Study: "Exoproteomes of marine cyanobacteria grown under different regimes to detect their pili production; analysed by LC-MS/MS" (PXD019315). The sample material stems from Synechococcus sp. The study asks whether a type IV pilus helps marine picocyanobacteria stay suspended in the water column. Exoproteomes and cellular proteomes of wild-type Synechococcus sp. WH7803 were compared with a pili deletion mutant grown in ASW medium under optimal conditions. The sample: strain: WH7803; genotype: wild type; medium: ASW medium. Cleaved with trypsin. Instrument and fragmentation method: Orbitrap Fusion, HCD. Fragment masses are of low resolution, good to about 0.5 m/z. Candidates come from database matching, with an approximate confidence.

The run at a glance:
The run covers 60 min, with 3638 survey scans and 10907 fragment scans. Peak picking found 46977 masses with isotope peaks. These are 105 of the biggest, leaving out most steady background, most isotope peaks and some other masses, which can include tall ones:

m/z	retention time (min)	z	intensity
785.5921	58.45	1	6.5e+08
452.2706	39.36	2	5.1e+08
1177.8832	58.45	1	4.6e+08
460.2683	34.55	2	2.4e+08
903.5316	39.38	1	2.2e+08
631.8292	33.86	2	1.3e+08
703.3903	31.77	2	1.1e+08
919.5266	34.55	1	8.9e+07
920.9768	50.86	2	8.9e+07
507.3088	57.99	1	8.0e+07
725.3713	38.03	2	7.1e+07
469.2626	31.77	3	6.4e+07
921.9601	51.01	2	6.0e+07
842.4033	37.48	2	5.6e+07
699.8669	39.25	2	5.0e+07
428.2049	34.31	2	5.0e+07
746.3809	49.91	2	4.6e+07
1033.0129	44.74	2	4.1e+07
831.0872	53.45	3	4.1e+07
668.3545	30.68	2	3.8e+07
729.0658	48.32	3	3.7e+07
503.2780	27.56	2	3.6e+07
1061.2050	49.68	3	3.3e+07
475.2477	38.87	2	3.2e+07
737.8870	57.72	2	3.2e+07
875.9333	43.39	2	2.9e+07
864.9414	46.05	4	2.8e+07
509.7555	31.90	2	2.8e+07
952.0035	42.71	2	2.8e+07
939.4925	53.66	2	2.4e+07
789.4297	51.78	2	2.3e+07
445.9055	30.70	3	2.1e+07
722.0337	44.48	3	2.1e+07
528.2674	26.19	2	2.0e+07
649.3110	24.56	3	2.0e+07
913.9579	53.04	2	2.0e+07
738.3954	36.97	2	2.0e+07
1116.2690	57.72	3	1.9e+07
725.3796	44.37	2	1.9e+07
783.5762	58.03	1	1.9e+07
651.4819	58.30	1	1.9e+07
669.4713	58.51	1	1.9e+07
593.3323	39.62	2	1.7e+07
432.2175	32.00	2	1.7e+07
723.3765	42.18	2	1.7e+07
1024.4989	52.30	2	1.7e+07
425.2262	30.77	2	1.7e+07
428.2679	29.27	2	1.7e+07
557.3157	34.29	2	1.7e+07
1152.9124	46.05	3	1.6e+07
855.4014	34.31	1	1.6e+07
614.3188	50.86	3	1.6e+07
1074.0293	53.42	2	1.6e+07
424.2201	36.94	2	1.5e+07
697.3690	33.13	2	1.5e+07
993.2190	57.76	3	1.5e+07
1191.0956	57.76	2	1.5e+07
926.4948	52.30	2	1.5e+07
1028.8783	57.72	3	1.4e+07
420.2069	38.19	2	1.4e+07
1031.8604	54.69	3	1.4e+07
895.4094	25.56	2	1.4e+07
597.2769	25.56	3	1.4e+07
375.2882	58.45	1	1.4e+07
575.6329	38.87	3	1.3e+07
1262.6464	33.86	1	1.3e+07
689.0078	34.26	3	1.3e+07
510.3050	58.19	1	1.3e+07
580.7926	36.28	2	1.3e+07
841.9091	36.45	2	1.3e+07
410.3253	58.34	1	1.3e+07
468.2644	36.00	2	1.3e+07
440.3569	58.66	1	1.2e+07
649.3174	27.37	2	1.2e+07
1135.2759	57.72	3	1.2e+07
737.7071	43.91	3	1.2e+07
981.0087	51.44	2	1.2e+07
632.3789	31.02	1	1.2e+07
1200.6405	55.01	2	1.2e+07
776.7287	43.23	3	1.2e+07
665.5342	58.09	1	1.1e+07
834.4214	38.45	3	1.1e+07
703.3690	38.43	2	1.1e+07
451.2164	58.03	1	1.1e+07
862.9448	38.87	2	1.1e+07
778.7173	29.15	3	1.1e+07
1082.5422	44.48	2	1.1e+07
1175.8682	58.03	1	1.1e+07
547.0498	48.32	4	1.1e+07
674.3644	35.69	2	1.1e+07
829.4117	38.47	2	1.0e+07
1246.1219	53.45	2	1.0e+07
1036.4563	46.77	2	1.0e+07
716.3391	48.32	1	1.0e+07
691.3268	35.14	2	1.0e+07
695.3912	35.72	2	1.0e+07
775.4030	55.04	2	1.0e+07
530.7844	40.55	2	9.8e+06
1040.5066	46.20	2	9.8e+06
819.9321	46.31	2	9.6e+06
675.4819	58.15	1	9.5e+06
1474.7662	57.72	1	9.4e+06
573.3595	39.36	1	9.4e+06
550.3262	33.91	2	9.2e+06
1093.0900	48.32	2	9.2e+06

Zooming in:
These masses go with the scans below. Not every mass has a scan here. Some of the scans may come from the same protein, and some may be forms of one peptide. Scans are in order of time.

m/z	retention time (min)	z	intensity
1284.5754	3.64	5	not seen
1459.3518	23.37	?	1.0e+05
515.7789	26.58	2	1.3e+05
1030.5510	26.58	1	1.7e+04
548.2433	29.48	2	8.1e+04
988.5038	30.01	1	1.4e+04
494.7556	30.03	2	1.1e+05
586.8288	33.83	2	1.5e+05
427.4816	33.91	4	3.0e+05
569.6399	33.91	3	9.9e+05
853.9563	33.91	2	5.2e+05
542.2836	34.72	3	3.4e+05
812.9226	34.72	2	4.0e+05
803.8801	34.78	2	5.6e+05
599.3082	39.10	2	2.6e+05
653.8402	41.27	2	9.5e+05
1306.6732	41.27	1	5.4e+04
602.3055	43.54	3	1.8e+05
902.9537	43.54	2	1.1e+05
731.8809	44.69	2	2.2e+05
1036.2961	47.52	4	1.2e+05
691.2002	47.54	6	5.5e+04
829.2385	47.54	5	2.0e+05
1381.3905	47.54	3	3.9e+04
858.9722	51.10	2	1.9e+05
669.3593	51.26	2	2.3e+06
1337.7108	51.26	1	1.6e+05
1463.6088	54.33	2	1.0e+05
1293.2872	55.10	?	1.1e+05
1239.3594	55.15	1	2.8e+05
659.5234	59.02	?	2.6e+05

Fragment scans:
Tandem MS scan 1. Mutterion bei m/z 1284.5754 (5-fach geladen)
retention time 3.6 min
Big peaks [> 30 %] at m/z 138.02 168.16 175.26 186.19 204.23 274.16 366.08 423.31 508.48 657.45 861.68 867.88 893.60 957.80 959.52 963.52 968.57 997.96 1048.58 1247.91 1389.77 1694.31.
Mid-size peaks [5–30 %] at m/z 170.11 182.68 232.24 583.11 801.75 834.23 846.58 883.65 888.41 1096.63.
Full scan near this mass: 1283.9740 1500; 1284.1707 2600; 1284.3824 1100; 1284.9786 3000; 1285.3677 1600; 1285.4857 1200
Putative peptide: unknown

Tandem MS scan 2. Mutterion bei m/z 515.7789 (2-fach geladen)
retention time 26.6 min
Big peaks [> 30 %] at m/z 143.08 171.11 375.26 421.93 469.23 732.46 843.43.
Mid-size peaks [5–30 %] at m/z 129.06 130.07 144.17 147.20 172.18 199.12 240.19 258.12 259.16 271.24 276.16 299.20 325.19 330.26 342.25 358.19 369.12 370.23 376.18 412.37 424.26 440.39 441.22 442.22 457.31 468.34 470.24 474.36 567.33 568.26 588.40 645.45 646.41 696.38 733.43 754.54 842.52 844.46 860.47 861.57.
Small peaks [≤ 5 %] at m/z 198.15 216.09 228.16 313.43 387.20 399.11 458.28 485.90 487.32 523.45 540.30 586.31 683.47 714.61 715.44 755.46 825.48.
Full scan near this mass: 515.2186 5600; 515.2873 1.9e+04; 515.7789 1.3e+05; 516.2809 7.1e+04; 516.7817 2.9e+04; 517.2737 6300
Putative peptide: AVQSGNVVEK - confident, 99%
Assignments:
147.20  y(1)
276.16  y(2)
375.26  y(3)
474.36  y(4)
588.40  y(5)
645.45  y(6)
732.46  y(7)
860.47  y(8)
171.11  b(2)
299.20  b(3)
755.46  b(8)
129.06  y(1)-H2O
258.12  y(2)-H2O
457.31  y(4)-NH3
715.44  y(7)-NH3
842.52  y(8)-H2O
843.43  y(8)-NH3
421.93  y(8)-H2O^2
540.30  b(6)-NH3
143.08  a(2)
271.24  a(3)
358.19  y(3)-NH3 or a(4)
376.18  y(3) M+1
646.41  y(6) M+1
733.43  y(7) M+1
844.46  y(8)-NH3 M+1
861.57  y(8) M+1

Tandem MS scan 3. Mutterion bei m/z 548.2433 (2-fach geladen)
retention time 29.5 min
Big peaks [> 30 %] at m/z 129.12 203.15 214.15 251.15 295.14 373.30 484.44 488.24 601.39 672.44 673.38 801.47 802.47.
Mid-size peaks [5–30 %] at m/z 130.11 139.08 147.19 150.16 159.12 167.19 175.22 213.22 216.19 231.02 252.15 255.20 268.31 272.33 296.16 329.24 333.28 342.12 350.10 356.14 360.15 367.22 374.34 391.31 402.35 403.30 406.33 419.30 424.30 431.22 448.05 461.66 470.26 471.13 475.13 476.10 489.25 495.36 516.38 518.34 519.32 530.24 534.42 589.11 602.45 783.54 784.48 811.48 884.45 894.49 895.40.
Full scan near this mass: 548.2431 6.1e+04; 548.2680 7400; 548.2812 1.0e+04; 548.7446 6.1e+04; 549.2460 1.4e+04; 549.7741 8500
Putative peptide: M[Oxidation]M[Oxidation]EAIDTPR - confident, 99%
Assignments:
175.22  y(1)
272.33  y(2)
373.30  y(3)
488.24  y(4)
601.39  y(5)
672.44  y(6)
801.47  y(7)
295.14  b(2)
424.30  b(3)
495.36  b(4)
255.20  y(2)-NH3
470.26  y(4)-H2O
374.34  y(3) M+1
489.25  y(4) M+1
602.45  y(5) M+1
673.38  y(6) M+1
802.47  y(7) M+1

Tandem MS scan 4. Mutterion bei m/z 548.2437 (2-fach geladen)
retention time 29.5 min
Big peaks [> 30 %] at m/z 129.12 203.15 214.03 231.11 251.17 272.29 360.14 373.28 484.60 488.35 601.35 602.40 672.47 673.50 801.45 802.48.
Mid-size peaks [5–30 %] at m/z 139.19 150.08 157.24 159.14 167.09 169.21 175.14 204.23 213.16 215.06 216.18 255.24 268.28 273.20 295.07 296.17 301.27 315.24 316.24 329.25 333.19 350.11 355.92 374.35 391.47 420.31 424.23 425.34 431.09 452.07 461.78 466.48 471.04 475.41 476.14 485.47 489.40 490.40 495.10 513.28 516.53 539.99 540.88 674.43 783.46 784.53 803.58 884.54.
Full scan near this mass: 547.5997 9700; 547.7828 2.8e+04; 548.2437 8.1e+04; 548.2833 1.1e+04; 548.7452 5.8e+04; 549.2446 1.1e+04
Same precursor as scan 3 and at about the same time. Recurring here: that scan's b(3), y(1), y(2), y(3), y(4), y(5), y(6) and y(7).
Putative peptide: M[Oxidation]M[Oxidation]EAIDTPR - confident, 99%
Assignments:
175.14  y(1)
272.29  y(2)
373.28  y(3)
488.35  y(4)
601.35  y(5)
301.27  y(5)^2
672.47  y(6)
801.45  y(7)
295.07  b(2)
424.23  b(3)
255.24  y(2)-NH3
783.46  y(7)-H2O
374.35  y(3) M+1
489.40  y(4) M+1
602.40  y(5) M+1
673.50  y(6) M+1
802.48  y(7) M+1

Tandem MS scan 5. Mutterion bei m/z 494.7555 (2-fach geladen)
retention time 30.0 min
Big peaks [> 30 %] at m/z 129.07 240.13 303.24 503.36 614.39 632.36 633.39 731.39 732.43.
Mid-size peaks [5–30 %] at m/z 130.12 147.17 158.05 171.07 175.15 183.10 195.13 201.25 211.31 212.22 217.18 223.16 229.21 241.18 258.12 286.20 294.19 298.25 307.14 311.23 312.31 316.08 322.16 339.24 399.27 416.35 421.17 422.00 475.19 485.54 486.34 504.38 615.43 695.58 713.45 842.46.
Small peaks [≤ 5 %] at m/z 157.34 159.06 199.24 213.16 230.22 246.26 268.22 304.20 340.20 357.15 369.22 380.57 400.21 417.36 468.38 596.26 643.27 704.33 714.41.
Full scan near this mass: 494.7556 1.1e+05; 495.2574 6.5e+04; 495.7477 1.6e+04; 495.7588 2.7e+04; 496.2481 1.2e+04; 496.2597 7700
Putative peptide: EQVESLGAR - confident, 99%
Assignments:
175.15  y(1)
246.26  y(2)
303.24  y(3)
416.35  y(4)
503.36  y(5)
632.36  y(6)
731.39  y(7)
258.12  b(2)
357.15  b(3)
158.05  y(1)-NH3
229.21  y(2)-NH3
286.20  y(3)-NH3
399.27  y(4)-NH3
713.45  y(7)-H2O
842.46  y(8)-NH3
240.13  b(2)-H2O
339.24  b(3)-H2O
468.38  b(4)-H2O
417.36  y(4) M+1
504.38  y(5) M+1
633.39  y(6) M+1
732.43  y(7) M+1

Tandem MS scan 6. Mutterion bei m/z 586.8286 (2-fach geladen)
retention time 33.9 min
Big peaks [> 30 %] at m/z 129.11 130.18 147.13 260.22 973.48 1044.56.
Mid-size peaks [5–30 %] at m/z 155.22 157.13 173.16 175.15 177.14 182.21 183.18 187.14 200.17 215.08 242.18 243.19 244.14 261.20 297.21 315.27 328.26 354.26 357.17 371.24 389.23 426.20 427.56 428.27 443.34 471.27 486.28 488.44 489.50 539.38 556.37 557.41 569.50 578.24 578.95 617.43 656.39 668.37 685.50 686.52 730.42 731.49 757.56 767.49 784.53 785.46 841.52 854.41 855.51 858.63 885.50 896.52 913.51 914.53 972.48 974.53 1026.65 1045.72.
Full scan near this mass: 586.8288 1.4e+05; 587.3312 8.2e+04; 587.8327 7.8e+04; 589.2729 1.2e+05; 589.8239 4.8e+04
Putative peptide: KADQLEVELK - confident, 99%
Assignments:
147.13  y(1)
260.22  y(2)
389.23  y(3)
488.44  y(4)
617.43  y(5)
730.42  y(6)
858.63  y(7)
973.48  y(8)
1044.56  y(9)
200.17  b(2)
315.27  b(3)
443.34  b(4)
556.37  b(5)
685.50  b(6)
784.53  b(7)
913.51  b(8)
129.11  y(1)-H2O
242.18  y(2)-H2O
371.24  y(3)-H2O
471.27  y(4)-NH3
841.52  y(7)-NH3
182.21  b(2)-H2O
297.21  b(3)-H2O
426.20  b(4)-NH3
539.38  b(5)-NH3
668.37  b(6)-NH3
767.49  b(7)-NH3
896.52  b(8)-NH3
885.50  a(8)
489.50  y(4) M+1
686.52  b(6) M+1
731.49  y(6) M+1
785.46  b(7) M+1
914.53  b(8) M+1
974.53  y(8) M+1
1045.72  y(9) M+1

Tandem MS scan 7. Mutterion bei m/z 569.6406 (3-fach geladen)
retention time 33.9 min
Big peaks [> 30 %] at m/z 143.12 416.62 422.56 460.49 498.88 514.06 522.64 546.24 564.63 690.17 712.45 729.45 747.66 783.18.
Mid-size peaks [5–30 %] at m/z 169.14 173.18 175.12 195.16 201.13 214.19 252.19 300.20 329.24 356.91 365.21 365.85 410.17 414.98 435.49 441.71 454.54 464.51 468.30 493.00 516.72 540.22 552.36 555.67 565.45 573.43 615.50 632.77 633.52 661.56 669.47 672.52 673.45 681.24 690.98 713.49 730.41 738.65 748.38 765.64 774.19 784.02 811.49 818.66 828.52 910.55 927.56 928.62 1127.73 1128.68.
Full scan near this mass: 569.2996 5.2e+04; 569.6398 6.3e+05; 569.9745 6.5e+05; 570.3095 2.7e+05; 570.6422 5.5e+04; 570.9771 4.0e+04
Putative peptide: AAADGGHTVVVPFRPGR - confident, 99%
Assignments:
175.12  y(1)
729.45  y(6)
365.21  y(6)^2
828.52  y(7)
414.98  y(7)^2
927.56  y(8)
464.51  y(8)^2
514.06  y(9)^2
1127.73  y(10)
564.63  y(10)^2
632.77  y(11)^2
422.56  y(11)^3
661.56  y(12)^2
747.66  y(14)^2
498.88  y(14)^3
783.18  y(15)^2
522.64  y(15)^3
818.66  y(16)^2
546.24  y(16)^3
143.12  b(2)
468.30  y(4)-NH3
615.50  y(5)-NH3
712.45  y(6)-NH3
811.49  y(7)-NH3
329.24  y(3) or b(4)
460.49  y(13)^3 or b(14)^3
690.17  y(13)^2 or b(14)^2
738.65  b(15)^2 or y(14)-H2O^2
713.49  y(6)-NH3 M+1
730.41  y(6) M+1
928.62  y(8) M+1

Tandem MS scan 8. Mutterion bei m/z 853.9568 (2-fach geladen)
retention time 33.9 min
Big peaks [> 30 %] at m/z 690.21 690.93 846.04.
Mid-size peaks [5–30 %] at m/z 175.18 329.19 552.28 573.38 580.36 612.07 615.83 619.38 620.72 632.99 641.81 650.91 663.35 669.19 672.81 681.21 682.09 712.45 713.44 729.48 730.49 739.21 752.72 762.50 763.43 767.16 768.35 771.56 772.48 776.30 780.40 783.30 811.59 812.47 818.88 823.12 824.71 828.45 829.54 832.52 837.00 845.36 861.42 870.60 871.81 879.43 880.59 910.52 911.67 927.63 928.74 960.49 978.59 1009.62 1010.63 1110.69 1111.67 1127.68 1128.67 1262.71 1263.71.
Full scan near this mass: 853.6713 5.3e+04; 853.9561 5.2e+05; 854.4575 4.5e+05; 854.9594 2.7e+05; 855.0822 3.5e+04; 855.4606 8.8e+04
Same neutral mass as scan 7, at another charge and at about the same time. The peaks in common include that scan's y(1), y(6), y(7), y(8), y(10) and y(11)^2.
Putative peptide: AAADGGHTVVVPFRPGR - confident, 99%
Assignments:
175.18  y(1)
729.48  y(6)
828.45  y(7)
927.63  y(8)
1127.68  y(10)
632.99  y(11)^2
580.36  b(7)
681.21  b(8)
780.40  b(9)
879.43  b(10)
978.59  b(11)
612.07  b(13)^2
767.16  b(16)^2
712.45  y(6)-NH3
910.52  y(8)-NH3
1009.62  y(9)-NH3
1110.69  y(10)-NH3
663.35  b(8)-H2O
861.42  b(10)-H2O
960.49  b(11)-H2O
552.28  a(7)
329.19  b(4) or y(3)
690.21  y(13)^2 or b(14)^2
730.49  y(6) M+1
880.59  b(10) M+1
1010.63  y(9)-NH3 M+1
1111.67  y(10)-NH3 M+1
1128.67  y(10) M+1

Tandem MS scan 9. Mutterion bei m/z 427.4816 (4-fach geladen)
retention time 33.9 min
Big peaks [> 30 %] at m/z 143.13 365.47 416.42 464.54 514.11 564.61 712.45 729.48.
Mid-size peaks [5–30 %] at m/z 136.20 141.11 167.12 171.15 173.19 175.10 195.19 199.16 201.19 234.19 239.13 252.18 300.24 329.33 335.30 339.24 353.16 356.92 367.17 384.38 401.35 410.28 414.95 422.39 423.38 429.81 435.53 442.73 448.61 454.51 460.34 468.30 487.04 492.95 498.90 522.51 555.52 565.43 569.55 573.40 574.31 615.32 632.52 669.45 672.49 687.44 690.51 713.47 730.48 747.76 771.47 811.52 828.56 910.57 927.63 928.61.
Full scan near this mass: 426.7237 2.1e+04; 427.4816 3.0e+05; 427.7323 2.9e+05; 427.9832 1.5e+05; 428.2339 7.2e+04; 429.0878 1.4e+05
The same neutral mass as scan 8, in a different charge state and at about the same time. Recurring here: scan 8's y(1), y(6), y(7) and y(8).
Putative peptide: AAADGGHTVVVPFRPGR - confident, 99%
Assignments:
175.10  y(1)
632.52  y(5)
729.48  y(6)
365.47  y(6)^2
828.56  y(7)
414.95  y(7)^2
927.63  y(8)
464.54  y(8)^2
514.11  y(9)^2
564.61  y(10)^2
747.76  y(14)^2
498.90  y(14)^3
143.13  b(2)
468.30  y(4)-NH3
615.32  y(5)-NH3
712.45  y(6)-NH3
811.52  y(7)-NH3
329.33  y(3) or b(4)
713.47  y(6)-NH3 M+1
730.48  y(6) M+1

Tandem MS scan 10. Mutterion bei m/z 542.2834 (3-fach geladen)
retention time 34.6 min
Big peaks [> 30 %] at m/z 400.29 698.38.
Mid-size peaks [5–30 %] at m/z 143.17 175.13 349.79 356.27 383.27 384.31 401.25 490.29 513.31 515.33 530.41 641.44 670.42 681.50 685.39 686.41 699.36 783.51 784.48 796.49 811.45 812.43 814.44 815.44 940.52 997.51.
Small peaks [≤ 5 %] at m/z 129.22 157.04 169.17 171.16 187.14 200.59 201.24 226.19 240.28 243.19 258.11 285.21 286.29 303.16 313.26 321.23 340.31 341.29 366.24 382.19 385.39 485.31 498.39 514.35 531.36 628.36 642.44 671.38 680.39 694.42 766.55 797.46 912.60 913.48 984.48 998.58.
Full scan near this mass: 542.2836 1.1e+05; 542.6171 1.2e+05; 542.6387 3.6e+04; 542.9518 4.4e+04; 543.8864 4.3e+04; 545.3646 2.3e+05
Putative peptide: RQVEQGLEGLDPQR - confident, 99%
Assignments:
175.13  y(1)
303.16  y(2)
400.29  y(3)
515.33  y(4)
628.36  y(5)
685.39  y(6)
814.44  y(7)
984.48  y(9)
143.17  b(2)^2
513.31  b(4)
641.44  b(5)
321.23  b(5)^2
698.38  b(6)
349.79  b(6)^2
811.45  b(7)
940.52  b(8)
997.51  b(9)
383.27  y(3)-NH3
366.24  b(3)-H2O
680.39  b(6)-H2O
490.29  b(9)-H2O^2
129.22  a(1)
356.27  a(3)
485.31  a(4)
670.42  a(6)
783.51  a(7)
401.25  y(3) M+1
514.35  b(4) M+1
642.44  b(5) M+1
686.41  y(6) M+1
699.36  b(6) M+1
812.43  b(7) M+1
815.44  y(7) M+1
998.58  b(9) M+1

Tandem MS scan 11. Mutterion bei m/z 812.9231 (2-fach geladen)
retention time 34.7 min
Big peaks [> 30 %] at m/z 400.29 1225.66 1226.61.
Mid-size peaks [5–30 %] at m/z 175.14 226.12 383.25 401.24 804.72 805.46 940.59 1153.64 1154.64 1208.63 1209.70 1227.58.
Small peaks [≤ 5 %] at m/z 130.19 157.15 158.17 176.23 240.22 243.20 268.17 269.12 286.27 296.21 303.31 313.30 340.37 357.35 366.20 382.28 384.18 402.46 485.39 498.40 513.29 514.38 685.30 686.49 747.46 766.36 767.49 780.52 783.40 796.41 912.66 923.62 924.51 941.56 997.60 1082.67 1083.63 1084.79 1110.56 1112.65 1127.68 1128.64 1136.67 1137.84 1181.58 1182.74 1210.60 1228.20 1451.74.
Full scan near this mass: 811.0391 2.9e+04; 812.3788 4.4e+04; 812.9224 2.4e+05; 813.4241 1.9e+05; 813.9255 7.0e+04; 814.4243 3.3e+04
The same neutral mass as scan 10, in a different charge state and at about the same time. Shared peaks include that scan's b(4), b(8), b(9), y(1), y(2), y(3) and y(6).
Putative peptide: RQVEQGLEGLDPQR - confident, 99%
Assignments:
175.14  y(1)
303.31  y(2)
400.29  y(3)
685.30  y(6)
1112.65  y(10)
513.29  b(4)
940.59  b(8)
997.60  b(9)
1225.66  b(11)
157.15  y(1)-H2O
286.27  y(2)-NH3
382.28  y(3)-H2O
383.25  y(3)-NH3
796.41  y(7)-H2O
1451.74  y(13)-NH3
268.17  b(2)-NH3
366.20  b(3)-H2O
923.62  b(8)-NH3
1208.63  b(11)-NH3
485.39  a(4)
783.40  a(7)
1082.67  a(10)
804.72  p-NH3^2
401.24  y(3) M+1
924.51  b(8)-NH3 M+1
941.56  b(8) M+1
1209.70  b(11)-NH3 M+1

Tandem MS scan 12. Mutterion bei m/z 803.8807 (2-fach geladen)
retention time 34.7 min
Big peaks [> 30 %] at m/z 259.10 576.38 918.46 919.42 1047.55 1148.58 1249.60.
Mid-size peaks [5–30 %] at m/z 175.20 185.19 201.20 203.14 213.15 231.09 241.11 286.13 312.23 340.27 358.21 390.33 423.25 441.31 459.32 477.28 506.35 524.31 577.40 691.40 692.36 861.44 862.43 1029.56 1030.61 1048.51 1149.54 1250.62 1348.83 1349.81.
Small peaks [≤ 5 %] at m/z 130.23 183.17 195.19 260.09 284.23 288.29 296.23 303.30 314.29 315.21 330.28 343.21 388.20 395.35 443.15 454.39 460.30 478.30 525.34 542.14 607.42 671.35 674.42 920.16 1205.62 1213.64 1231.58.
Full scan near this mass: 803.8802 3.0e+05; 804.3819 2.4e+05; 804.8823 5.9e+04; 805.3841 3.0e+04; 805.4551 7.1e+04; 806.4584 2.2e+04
Putative peptide: EEVTTEGGLDVSSQR - confident, 99%
Assignments:
175.20  y(1)
303.30  y(2)
390.33  y(3)
477.28  y(4)
576.38  y(5)
691.40  y(6)
861.44  y(8)
918.46  y(9)
1047.55  y(10)
524.31  y(10)^2
1148.58  y(11)
1249.60  y(12)
1348.83  y(13)
259.10  b(2)
358.21  b(3)
286.13  y(2)-NH3
674.42  y(6)-NH3
1029.56  y(10)-H2O
1231.58  y(12)-H2O
241.11  b(2)-H2O
340.27  b(3)-H2O
441.31  b(4)-H2O
542.14  b(5)-H2O
671.35  b(6)-H2O
231.09  a(2)
330.28  a(3)
478.30  y(4) M+1
577.40  y(5) M+1
692.36  y(6) M+1
862.43  y(8) M+1
919.42  y(9) M+1
1048.51  y(10) M+1
1149.54  y(11) M+1
1250.62  y(12) M+1
1349.81  y(13) M+1

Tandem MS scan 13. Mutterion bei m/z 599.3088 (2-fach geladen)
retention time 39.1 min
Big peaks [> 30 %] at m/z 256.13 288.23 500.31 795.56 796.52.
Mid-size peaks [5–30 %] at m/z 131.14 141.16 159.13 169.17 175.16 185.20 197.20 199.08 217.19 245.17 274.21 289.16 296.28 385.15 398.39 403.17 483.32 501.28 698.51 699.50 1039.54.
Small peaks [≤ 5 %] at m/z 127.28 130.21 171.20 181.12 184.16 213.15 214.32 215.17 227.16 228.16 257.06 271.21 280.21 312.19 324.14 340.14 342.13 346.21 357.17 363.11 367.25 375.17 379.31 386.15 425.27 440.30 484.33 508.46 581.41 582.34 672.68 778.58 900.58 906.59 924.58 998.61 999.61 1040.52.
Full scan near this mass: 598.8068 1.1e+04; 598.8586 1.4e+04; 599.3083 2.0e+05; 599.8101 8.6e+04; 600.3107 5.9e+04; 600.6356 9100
Putative peptide: GTDEPVVPDIR - confident, 99%
Assignments:
175.16  y(1)
288.23  y(2)
698.51  y(6)
795.56  y(7)
398.39  y(7)^2
924.58  y(8)
1039.54  y(9)
159.13  b(2)
274.21  b(3)
403.17  b(4)
271.21  y(2)-NH3
483.32  y(4)-NH3
778.58  y(7)-NH3
906.59  y(8)-H2O
141.16  b(2)-H2O
256.13  b(3)-H2O
385.15  b(4)-H2O
131.14  a(2)
375.17  a(4)
500.31  y(4) or b(5)
484.33  y(4)-NH3 M+1
699.50  y(6) M+1
796.52  y(7) M+1
1040.52  y(9) M+1

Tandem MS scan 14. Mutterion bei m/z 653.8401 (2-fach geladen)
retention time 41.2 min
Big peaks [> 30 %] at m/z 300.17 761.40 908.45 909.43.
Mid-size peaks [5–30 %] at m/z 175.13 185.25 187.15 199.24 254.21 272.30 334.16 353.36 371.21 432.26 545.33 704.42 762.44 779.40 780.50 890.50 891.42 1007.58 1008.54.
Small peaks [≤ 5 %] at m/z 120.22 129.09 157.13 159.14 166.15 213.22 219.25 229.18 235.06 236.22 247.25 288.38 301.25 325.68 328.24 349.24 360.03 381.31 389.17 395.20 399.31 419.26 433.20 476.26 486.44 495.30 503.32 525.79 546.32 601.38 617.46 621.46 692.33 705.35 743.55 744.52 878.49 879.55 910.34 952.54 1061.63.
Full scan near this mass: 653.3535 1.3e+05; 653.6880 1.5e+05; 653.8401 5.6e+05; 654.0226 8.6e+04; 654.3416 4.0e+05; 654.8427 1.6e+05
Putative peptide: ADLVFGSNSQLR - confident, 99%
Assignments:
175.13  y(1)
503.32  y(4)
617.46  y(5)
704.42  y(6)
761.40  y(7)
908.45  y(8)
1007.58  y(9)
187.15  b(2)
300.17  b(3)
546.32  b(5)
891.42  b(9)
157.13  y(1)-H2O
890.50  y(8)-H2O
159.14  a(2)
371.21  a(4)
120.22  immonium F
705.35  y(6) M+1
762.44  y(7) M+1
909.43  y(8) M+1
1008.54  y(9) M+1

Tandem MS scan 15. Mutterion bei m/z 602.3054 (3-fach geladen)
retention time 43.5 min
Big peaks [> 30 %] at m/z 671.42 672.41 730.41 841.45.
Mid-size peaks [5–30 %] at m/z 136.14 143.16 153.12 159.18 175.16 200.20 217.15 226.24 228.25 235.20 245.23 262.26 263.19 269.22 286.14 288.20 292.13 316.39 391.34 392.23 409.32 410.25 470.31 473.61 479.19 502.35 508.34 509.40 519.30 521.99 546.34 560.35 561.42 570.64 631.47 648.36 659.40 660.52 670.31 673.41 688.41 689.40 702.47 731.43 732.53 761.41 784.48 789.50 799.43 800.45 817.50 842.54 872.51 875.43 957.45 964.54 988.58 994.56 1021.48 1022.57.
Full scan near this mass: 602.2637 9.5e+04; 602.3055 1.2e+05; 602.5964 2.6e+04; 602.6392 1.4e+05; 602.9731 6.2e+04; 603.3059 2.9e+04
Putative peptide: ERPYLASM[Oxidation]GIYVFSR - confident, 99%
Assignments:
175.16  y(1)
262.26  y(2)
508.34  y(4)
671.42  y(5)
784.48  y(6)
841.45  y(7)
988.58  y(8)
286.14  b(2)
546.34  b(4)
659.40  b(5)
730.41  b(6)
817.50  b(7)
964.54  b(8)
1021.48  b(9)
392.23  y(3)-NH3
799.43  b(7)-H2O
502.35  b(9)-H2O^2
702.47  a(6)
409.32  y(3) or b(7)^2
136.14  immonium Y
509.40  y(4) M+1
660.52  b(5) M+1
672.41  y(5) M+1
731.43  b(6) M+1
800.45  b(7)-H2O M+1
842.54  y(7) M+1

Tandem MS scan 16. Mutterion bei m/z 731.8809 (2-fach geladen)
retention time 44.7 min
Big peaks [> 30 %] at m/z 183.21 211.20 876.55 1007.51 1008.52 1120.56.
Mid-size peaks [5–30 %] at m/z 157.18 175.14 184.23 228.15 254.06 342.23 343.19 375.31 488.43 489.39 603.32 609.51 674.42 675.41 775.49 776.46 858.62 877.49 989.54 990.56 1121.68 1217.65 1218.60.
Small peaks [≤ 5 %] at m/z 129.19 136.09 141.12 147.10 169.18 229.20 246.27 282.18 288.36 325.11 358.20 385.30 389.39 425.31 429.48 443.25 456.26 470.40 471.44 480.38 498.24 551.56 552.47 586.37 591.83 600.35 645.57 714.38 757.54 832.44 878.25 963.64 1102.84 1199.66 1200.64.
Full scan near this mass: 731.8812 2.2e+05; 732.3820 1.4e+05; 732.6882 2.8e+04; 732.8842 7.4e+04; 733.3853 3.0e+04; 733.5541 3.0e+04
Putative peptide: SSAPIMTTADLSLR - confident, 99%
Assignments:
288.36  y(2)
375.31  y(3)
488.43  y(4)
603.32  y(5)
674.42  y(6)
775.49  y(7)
876.55  y(8)
1007.51  y(9)
1120.56  y(10)
1217.65  y(11)
609.51  y(11)^2
246.27  b(3)
343.19  b(4)
456.26  b(5)
358.20  y(3)-NH3
470.40  y(4)-H2O
586.37  y(5)-NH3
757.54  y(7)-H2O
989.54  y(9)-H2O
1199.66  y(11)-H2O
228.15  b(3)-H2O
325.11  b(4)-H2O
147.10  a(2)
832.44  a(9)
157.18  y(1)-H2O or b(2)-H2O
175.14  b(2) or y(1)
489.39  y(4) M+1
675.41  y(6) M+1
776.46  y(7) M+1
877.49  y(8) M+1
1008.52  y(9) M+1
1121.68  y(10) M+1
1218.60  y(11) M+1

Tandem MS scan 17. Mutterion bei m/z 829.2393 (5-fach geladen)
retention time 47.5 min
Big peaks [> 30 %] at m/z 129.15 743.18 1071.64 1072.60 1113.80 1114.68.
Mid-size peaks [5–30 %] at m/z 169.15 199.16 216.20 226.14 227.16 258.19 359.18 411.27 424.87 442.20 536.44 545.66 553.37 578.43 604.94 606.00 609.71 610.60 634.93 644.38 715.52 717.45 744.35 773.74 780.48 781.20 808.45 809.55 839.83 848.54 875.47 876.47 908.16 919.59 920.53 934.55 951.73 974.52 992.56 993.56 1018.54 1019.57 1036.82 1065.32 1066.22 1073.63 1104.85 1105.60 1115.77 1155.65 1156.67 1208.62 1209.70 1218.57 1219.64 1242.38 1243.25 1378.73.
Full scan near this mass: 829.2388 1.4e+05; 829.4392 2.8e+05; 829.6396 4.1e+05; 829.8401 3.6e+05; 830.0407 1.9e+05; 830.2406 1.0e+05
Putative peptide: SKPEPSPKPDQLELLGSLPGGLSHGLEAVHPVC[Carbamidomethyl]AGVELAR - confident, 99%
Assignments:
359.18  y(3)
644.38  y(6)
715.52  y(7)
875.47  y(8)
974.52  y(9)
1071.64  y(10)
536.44  y(10)^2
1208.62  y(11)
604.94  y(11)^2
1378.73  y(13)
908.16  y(17)^2
951.73  y(18)^2
1036.82  y(20)^2
1065.32  y(21)^2
1113.80  y(22)^2
743.18  y(22)^3
780.48  y(23)^3
1242.38  y(25)^2
216.20  b(2)
442.20  b(4)
717.45  b(13)^2
1104.85  y(22)-H2O^2
199.16  b(2)-NH3
1155.65  b(23)-H2O^2
1072.60  y(10) M+1
1209.70  y(11) M+1

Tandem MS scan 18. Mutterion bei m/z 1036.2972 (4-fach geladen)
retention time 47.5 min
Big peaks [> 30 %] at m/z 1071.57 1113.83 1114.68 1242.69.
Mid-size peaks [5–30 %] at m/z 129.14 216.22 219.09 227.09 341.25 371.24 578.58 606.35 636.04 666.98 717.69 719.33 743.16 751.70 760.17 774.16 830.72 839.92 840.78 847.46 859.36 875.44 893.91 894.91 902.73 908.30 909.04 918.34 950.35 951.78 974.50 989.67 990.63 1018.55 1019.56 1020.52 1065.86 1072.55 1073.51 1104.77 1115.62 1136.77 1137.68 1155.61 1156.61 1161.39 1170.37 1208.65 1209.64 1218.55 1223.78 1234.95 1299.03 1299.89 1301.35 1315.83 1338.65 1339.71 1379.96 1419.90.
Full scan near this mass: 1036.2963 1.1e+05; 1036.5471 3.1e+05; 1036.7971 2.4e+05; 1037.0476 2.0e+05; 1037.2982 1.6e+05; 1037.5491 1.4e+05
The same neutral mass as scan 17, in a different charge state and at about the same time. Shared peaks include scan 17's b(2), y(8), y(9), y(10), y(11), y(17)^2, y(22)^2 and y(22)^3.
Putative peptide: SKPEPSPKPDQLELLGSLPGGLSHGLEAVHPVC[Carbamidomethyl]AGVELAR - probable, 90%
Assignments:
875.44  y(8)
974.50  y(9)
1071.57  y(10)
1208.65  y(11)
908.30  y(17)^2
1113.83  y(22)^2
743.16  y(22)^3
1170.37  y(23)^2
1299.03  y(26)^2
1419.90  y(28)^2
1065.86  y(31)^3
216.22  b(2)
774.16  b(14)^2
830.72  b(15)^2
902.73  b(17)^2
341.25  y(3)-H2O
1104.77  y(22)-H2O^2
1155.61  b(23)-H2O^2
1072.55  y(10) M+1
1209.64  y(11) M+1

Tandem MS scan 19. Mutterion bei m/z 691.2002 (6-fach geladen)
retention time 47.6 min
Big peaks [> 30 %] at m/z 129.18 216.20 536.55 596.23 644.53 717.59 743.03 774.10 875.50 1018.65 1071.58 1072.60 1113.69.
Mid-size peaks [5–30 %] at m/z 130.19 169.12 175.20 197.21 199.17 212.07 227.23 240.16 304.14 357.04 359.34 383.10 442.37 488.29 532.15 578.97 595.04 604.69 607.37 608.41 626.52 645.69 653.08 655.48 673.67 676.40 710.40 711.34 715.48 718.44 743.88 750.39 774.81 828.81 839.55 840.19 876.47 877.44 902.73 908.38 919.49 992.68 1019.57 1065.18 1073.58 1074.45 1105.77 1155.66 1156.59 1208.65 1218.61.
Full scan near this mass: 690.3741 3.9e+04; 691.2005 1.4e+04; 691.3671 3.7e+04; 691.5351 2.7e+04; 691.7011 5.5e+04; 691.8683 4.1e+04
The same neutral mass as scan 18, in a different charge state and at about the same time. Shared peaks include that scan's b(2), b(14)^2, b(17)^2, y(8), y(10), y(11), y(22)^2 and y(22)^3.
Putative peptide: SKPEPSPKPDQLELLGSLPGGLSHGLEAVHPVC[Carbamidomethyl]AGVELAR - confident, 99%
Assignments:
175.20  y(1)
359.34  y(3)
488.29  y(4)
644.53  y(6)
715.48  y(7)
875.50  y(8)
1071.58  y(10)
536.55  y(10)^2
1208.65  y(11)
839.55  y(16)^2
1113.69  y(22)^2
743.03  y(22)^3
828.81  y(25)^3
216.20  b(2)
442.37  b(4)
596.23  b(11)^2
653.08  b(12)^2
717.59  b(13)^2
774.10  b(14)^2
902.73  b(17)^2
199.17  b(2)-NH3
608.41  b(6)-H2O
1155.66  b(23)-H2O^2
710.40  b(21)^3 or y(21)^3
645.69  y(6) M+1
876.47  y(8) M+1
1072.60  y(10) M+1

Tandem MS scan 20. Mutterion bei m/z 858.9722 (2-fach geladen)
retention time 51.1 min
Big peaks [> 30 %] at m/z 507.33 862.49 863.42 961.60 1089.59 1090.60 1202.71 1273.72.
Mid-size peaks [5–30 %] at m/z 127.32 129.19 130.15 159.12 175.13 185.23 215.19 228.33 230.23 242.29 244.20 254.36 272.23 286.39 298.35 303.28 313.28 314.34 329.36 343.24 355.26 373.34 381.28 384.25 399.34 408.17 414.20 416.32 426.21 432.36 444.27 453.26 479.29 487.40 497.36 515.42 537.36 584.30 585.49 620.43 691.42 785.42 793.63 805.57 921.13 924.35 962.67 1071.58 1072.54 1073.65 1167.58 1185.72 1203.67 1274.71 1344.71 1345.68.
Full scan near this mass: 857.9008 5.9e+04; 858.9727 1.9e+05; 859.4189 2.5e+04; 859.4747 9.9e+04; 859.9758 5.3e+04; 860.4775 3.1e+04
Putative peptide: none found

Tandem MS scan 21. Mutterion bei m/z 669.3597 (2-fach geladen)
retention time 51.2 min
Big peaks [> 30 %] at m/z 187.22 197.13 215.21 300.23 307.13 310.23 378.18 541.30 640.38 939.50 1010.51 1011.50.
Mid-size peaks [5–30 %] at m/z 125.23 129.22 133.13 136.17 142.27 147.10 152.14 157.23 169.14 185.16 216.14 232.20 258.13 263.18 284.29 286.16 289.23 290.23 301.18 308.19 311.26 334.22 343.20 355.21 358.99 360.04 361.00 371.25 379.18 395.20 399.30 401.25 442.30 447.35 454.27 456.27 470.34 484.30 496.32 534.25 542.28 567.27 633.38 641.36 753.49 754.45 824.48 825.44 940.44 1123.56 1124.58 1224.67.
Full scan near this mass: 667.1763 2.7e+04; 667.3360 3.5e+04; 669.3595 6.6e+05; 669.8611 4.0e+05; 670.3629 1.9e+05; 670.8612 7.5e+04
Putative peptide: LTLADALVYAC[Carbamidomethyl]K - confident, 99%
Assignments:
147.10  y(1)
307.13  y(2)
378.18  y(3)
541.30  y(4)
640.38  y(5)
753.49  y(6)
824.48  y(7)
939.50  y(8)
470.34  y(8)^2
1010.51  y(9)
1123.56  y(10)
1224.67  y(11)
215.21  b(2)
399.30  b(4)
129.22  y(1)-H2O
289.23  y(2)-H2O
197.13  b(2)-H2O
310.23  b(3)-H2O
496.32  b(5)-H2O
567.27  b(6)-H2O
187.22  a(2)
300.23  a(3)
371.25  a(4)
136.17  immonium Y
379.18  y(3) M+1
542.28  y(4) M+1
641.36  y(5) M+1
754.45  y(6) M+1
825.44  y(7) M+1
940.44  y(8) M+1
1011.50  y(9) M+1
1124.58  y(10) M+1

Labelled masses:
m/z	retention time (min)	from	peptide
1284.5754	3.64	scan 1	unlabelled
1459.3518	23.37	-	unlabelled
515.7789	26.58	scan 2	AVQSGNVVEK
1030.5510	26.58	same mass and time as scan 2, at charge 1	AVQSGNVVEK
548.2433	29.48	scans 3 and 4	M[Oxidation]M[Oxidation]EAIDTPR
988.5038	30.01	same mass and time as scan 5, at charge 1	EQVESLGAR
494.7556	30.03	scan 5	EQVESLGAR
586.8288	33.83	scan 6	KADQLEVELK
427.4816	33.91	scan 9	AAADGGHTVVVPFRPGR
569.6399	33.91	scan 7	AAADGGHTVVVPFRPGR
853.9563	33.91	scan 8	AAADGGHTVVVPFRPGR
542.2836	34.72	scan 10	RQVEQGLEGLDPQR
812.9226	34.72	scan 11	RQVEQGLEGLDPQR
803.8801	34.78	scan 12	EEVTTEGGLDVSSQR
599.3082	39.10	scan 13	GTDEPVVPDIR
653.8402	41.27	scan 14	ADLVFGSNSQLR
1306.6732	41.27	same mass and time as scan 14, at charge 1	ADLVFGSNSQLR
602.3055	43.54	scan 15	ERPYLASM[Oxidation]GIYVFSR
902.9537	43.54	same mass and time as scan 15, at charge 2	ERPYLASM[Oxidation]GIYVFSR
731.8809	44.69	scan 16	SSAPIMTTADLSLR
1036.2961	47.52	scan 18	SKPEPSPKPDQLELLGSLPGGLSHGLEAVHPVC[Carbamidomethyl]AGVELAR
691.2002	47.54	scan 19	SKPEPSPKPDQLELLGSLPGGLSHGLEAVHPVC[Carbamidomethyl]AGVELAR
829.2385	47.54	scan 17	SKPEPSPKPDQLELLGSLPGGLSHGLEAVHPVC[Carbamidomethyl]AGVELAR
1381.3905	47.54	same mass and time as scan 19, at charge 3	SKPEPSPKPDQLELLGSLPGGLSHGLEAVHPVC[Carbamidomethyl]AGVELAR
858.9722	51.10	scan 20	unlabelled
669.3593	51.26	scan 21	LTLADALVYAC[Carbamidomethyl]K
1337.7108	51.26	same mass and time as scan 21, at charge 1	LTLADALVYAC[Carbamidomethyl]K
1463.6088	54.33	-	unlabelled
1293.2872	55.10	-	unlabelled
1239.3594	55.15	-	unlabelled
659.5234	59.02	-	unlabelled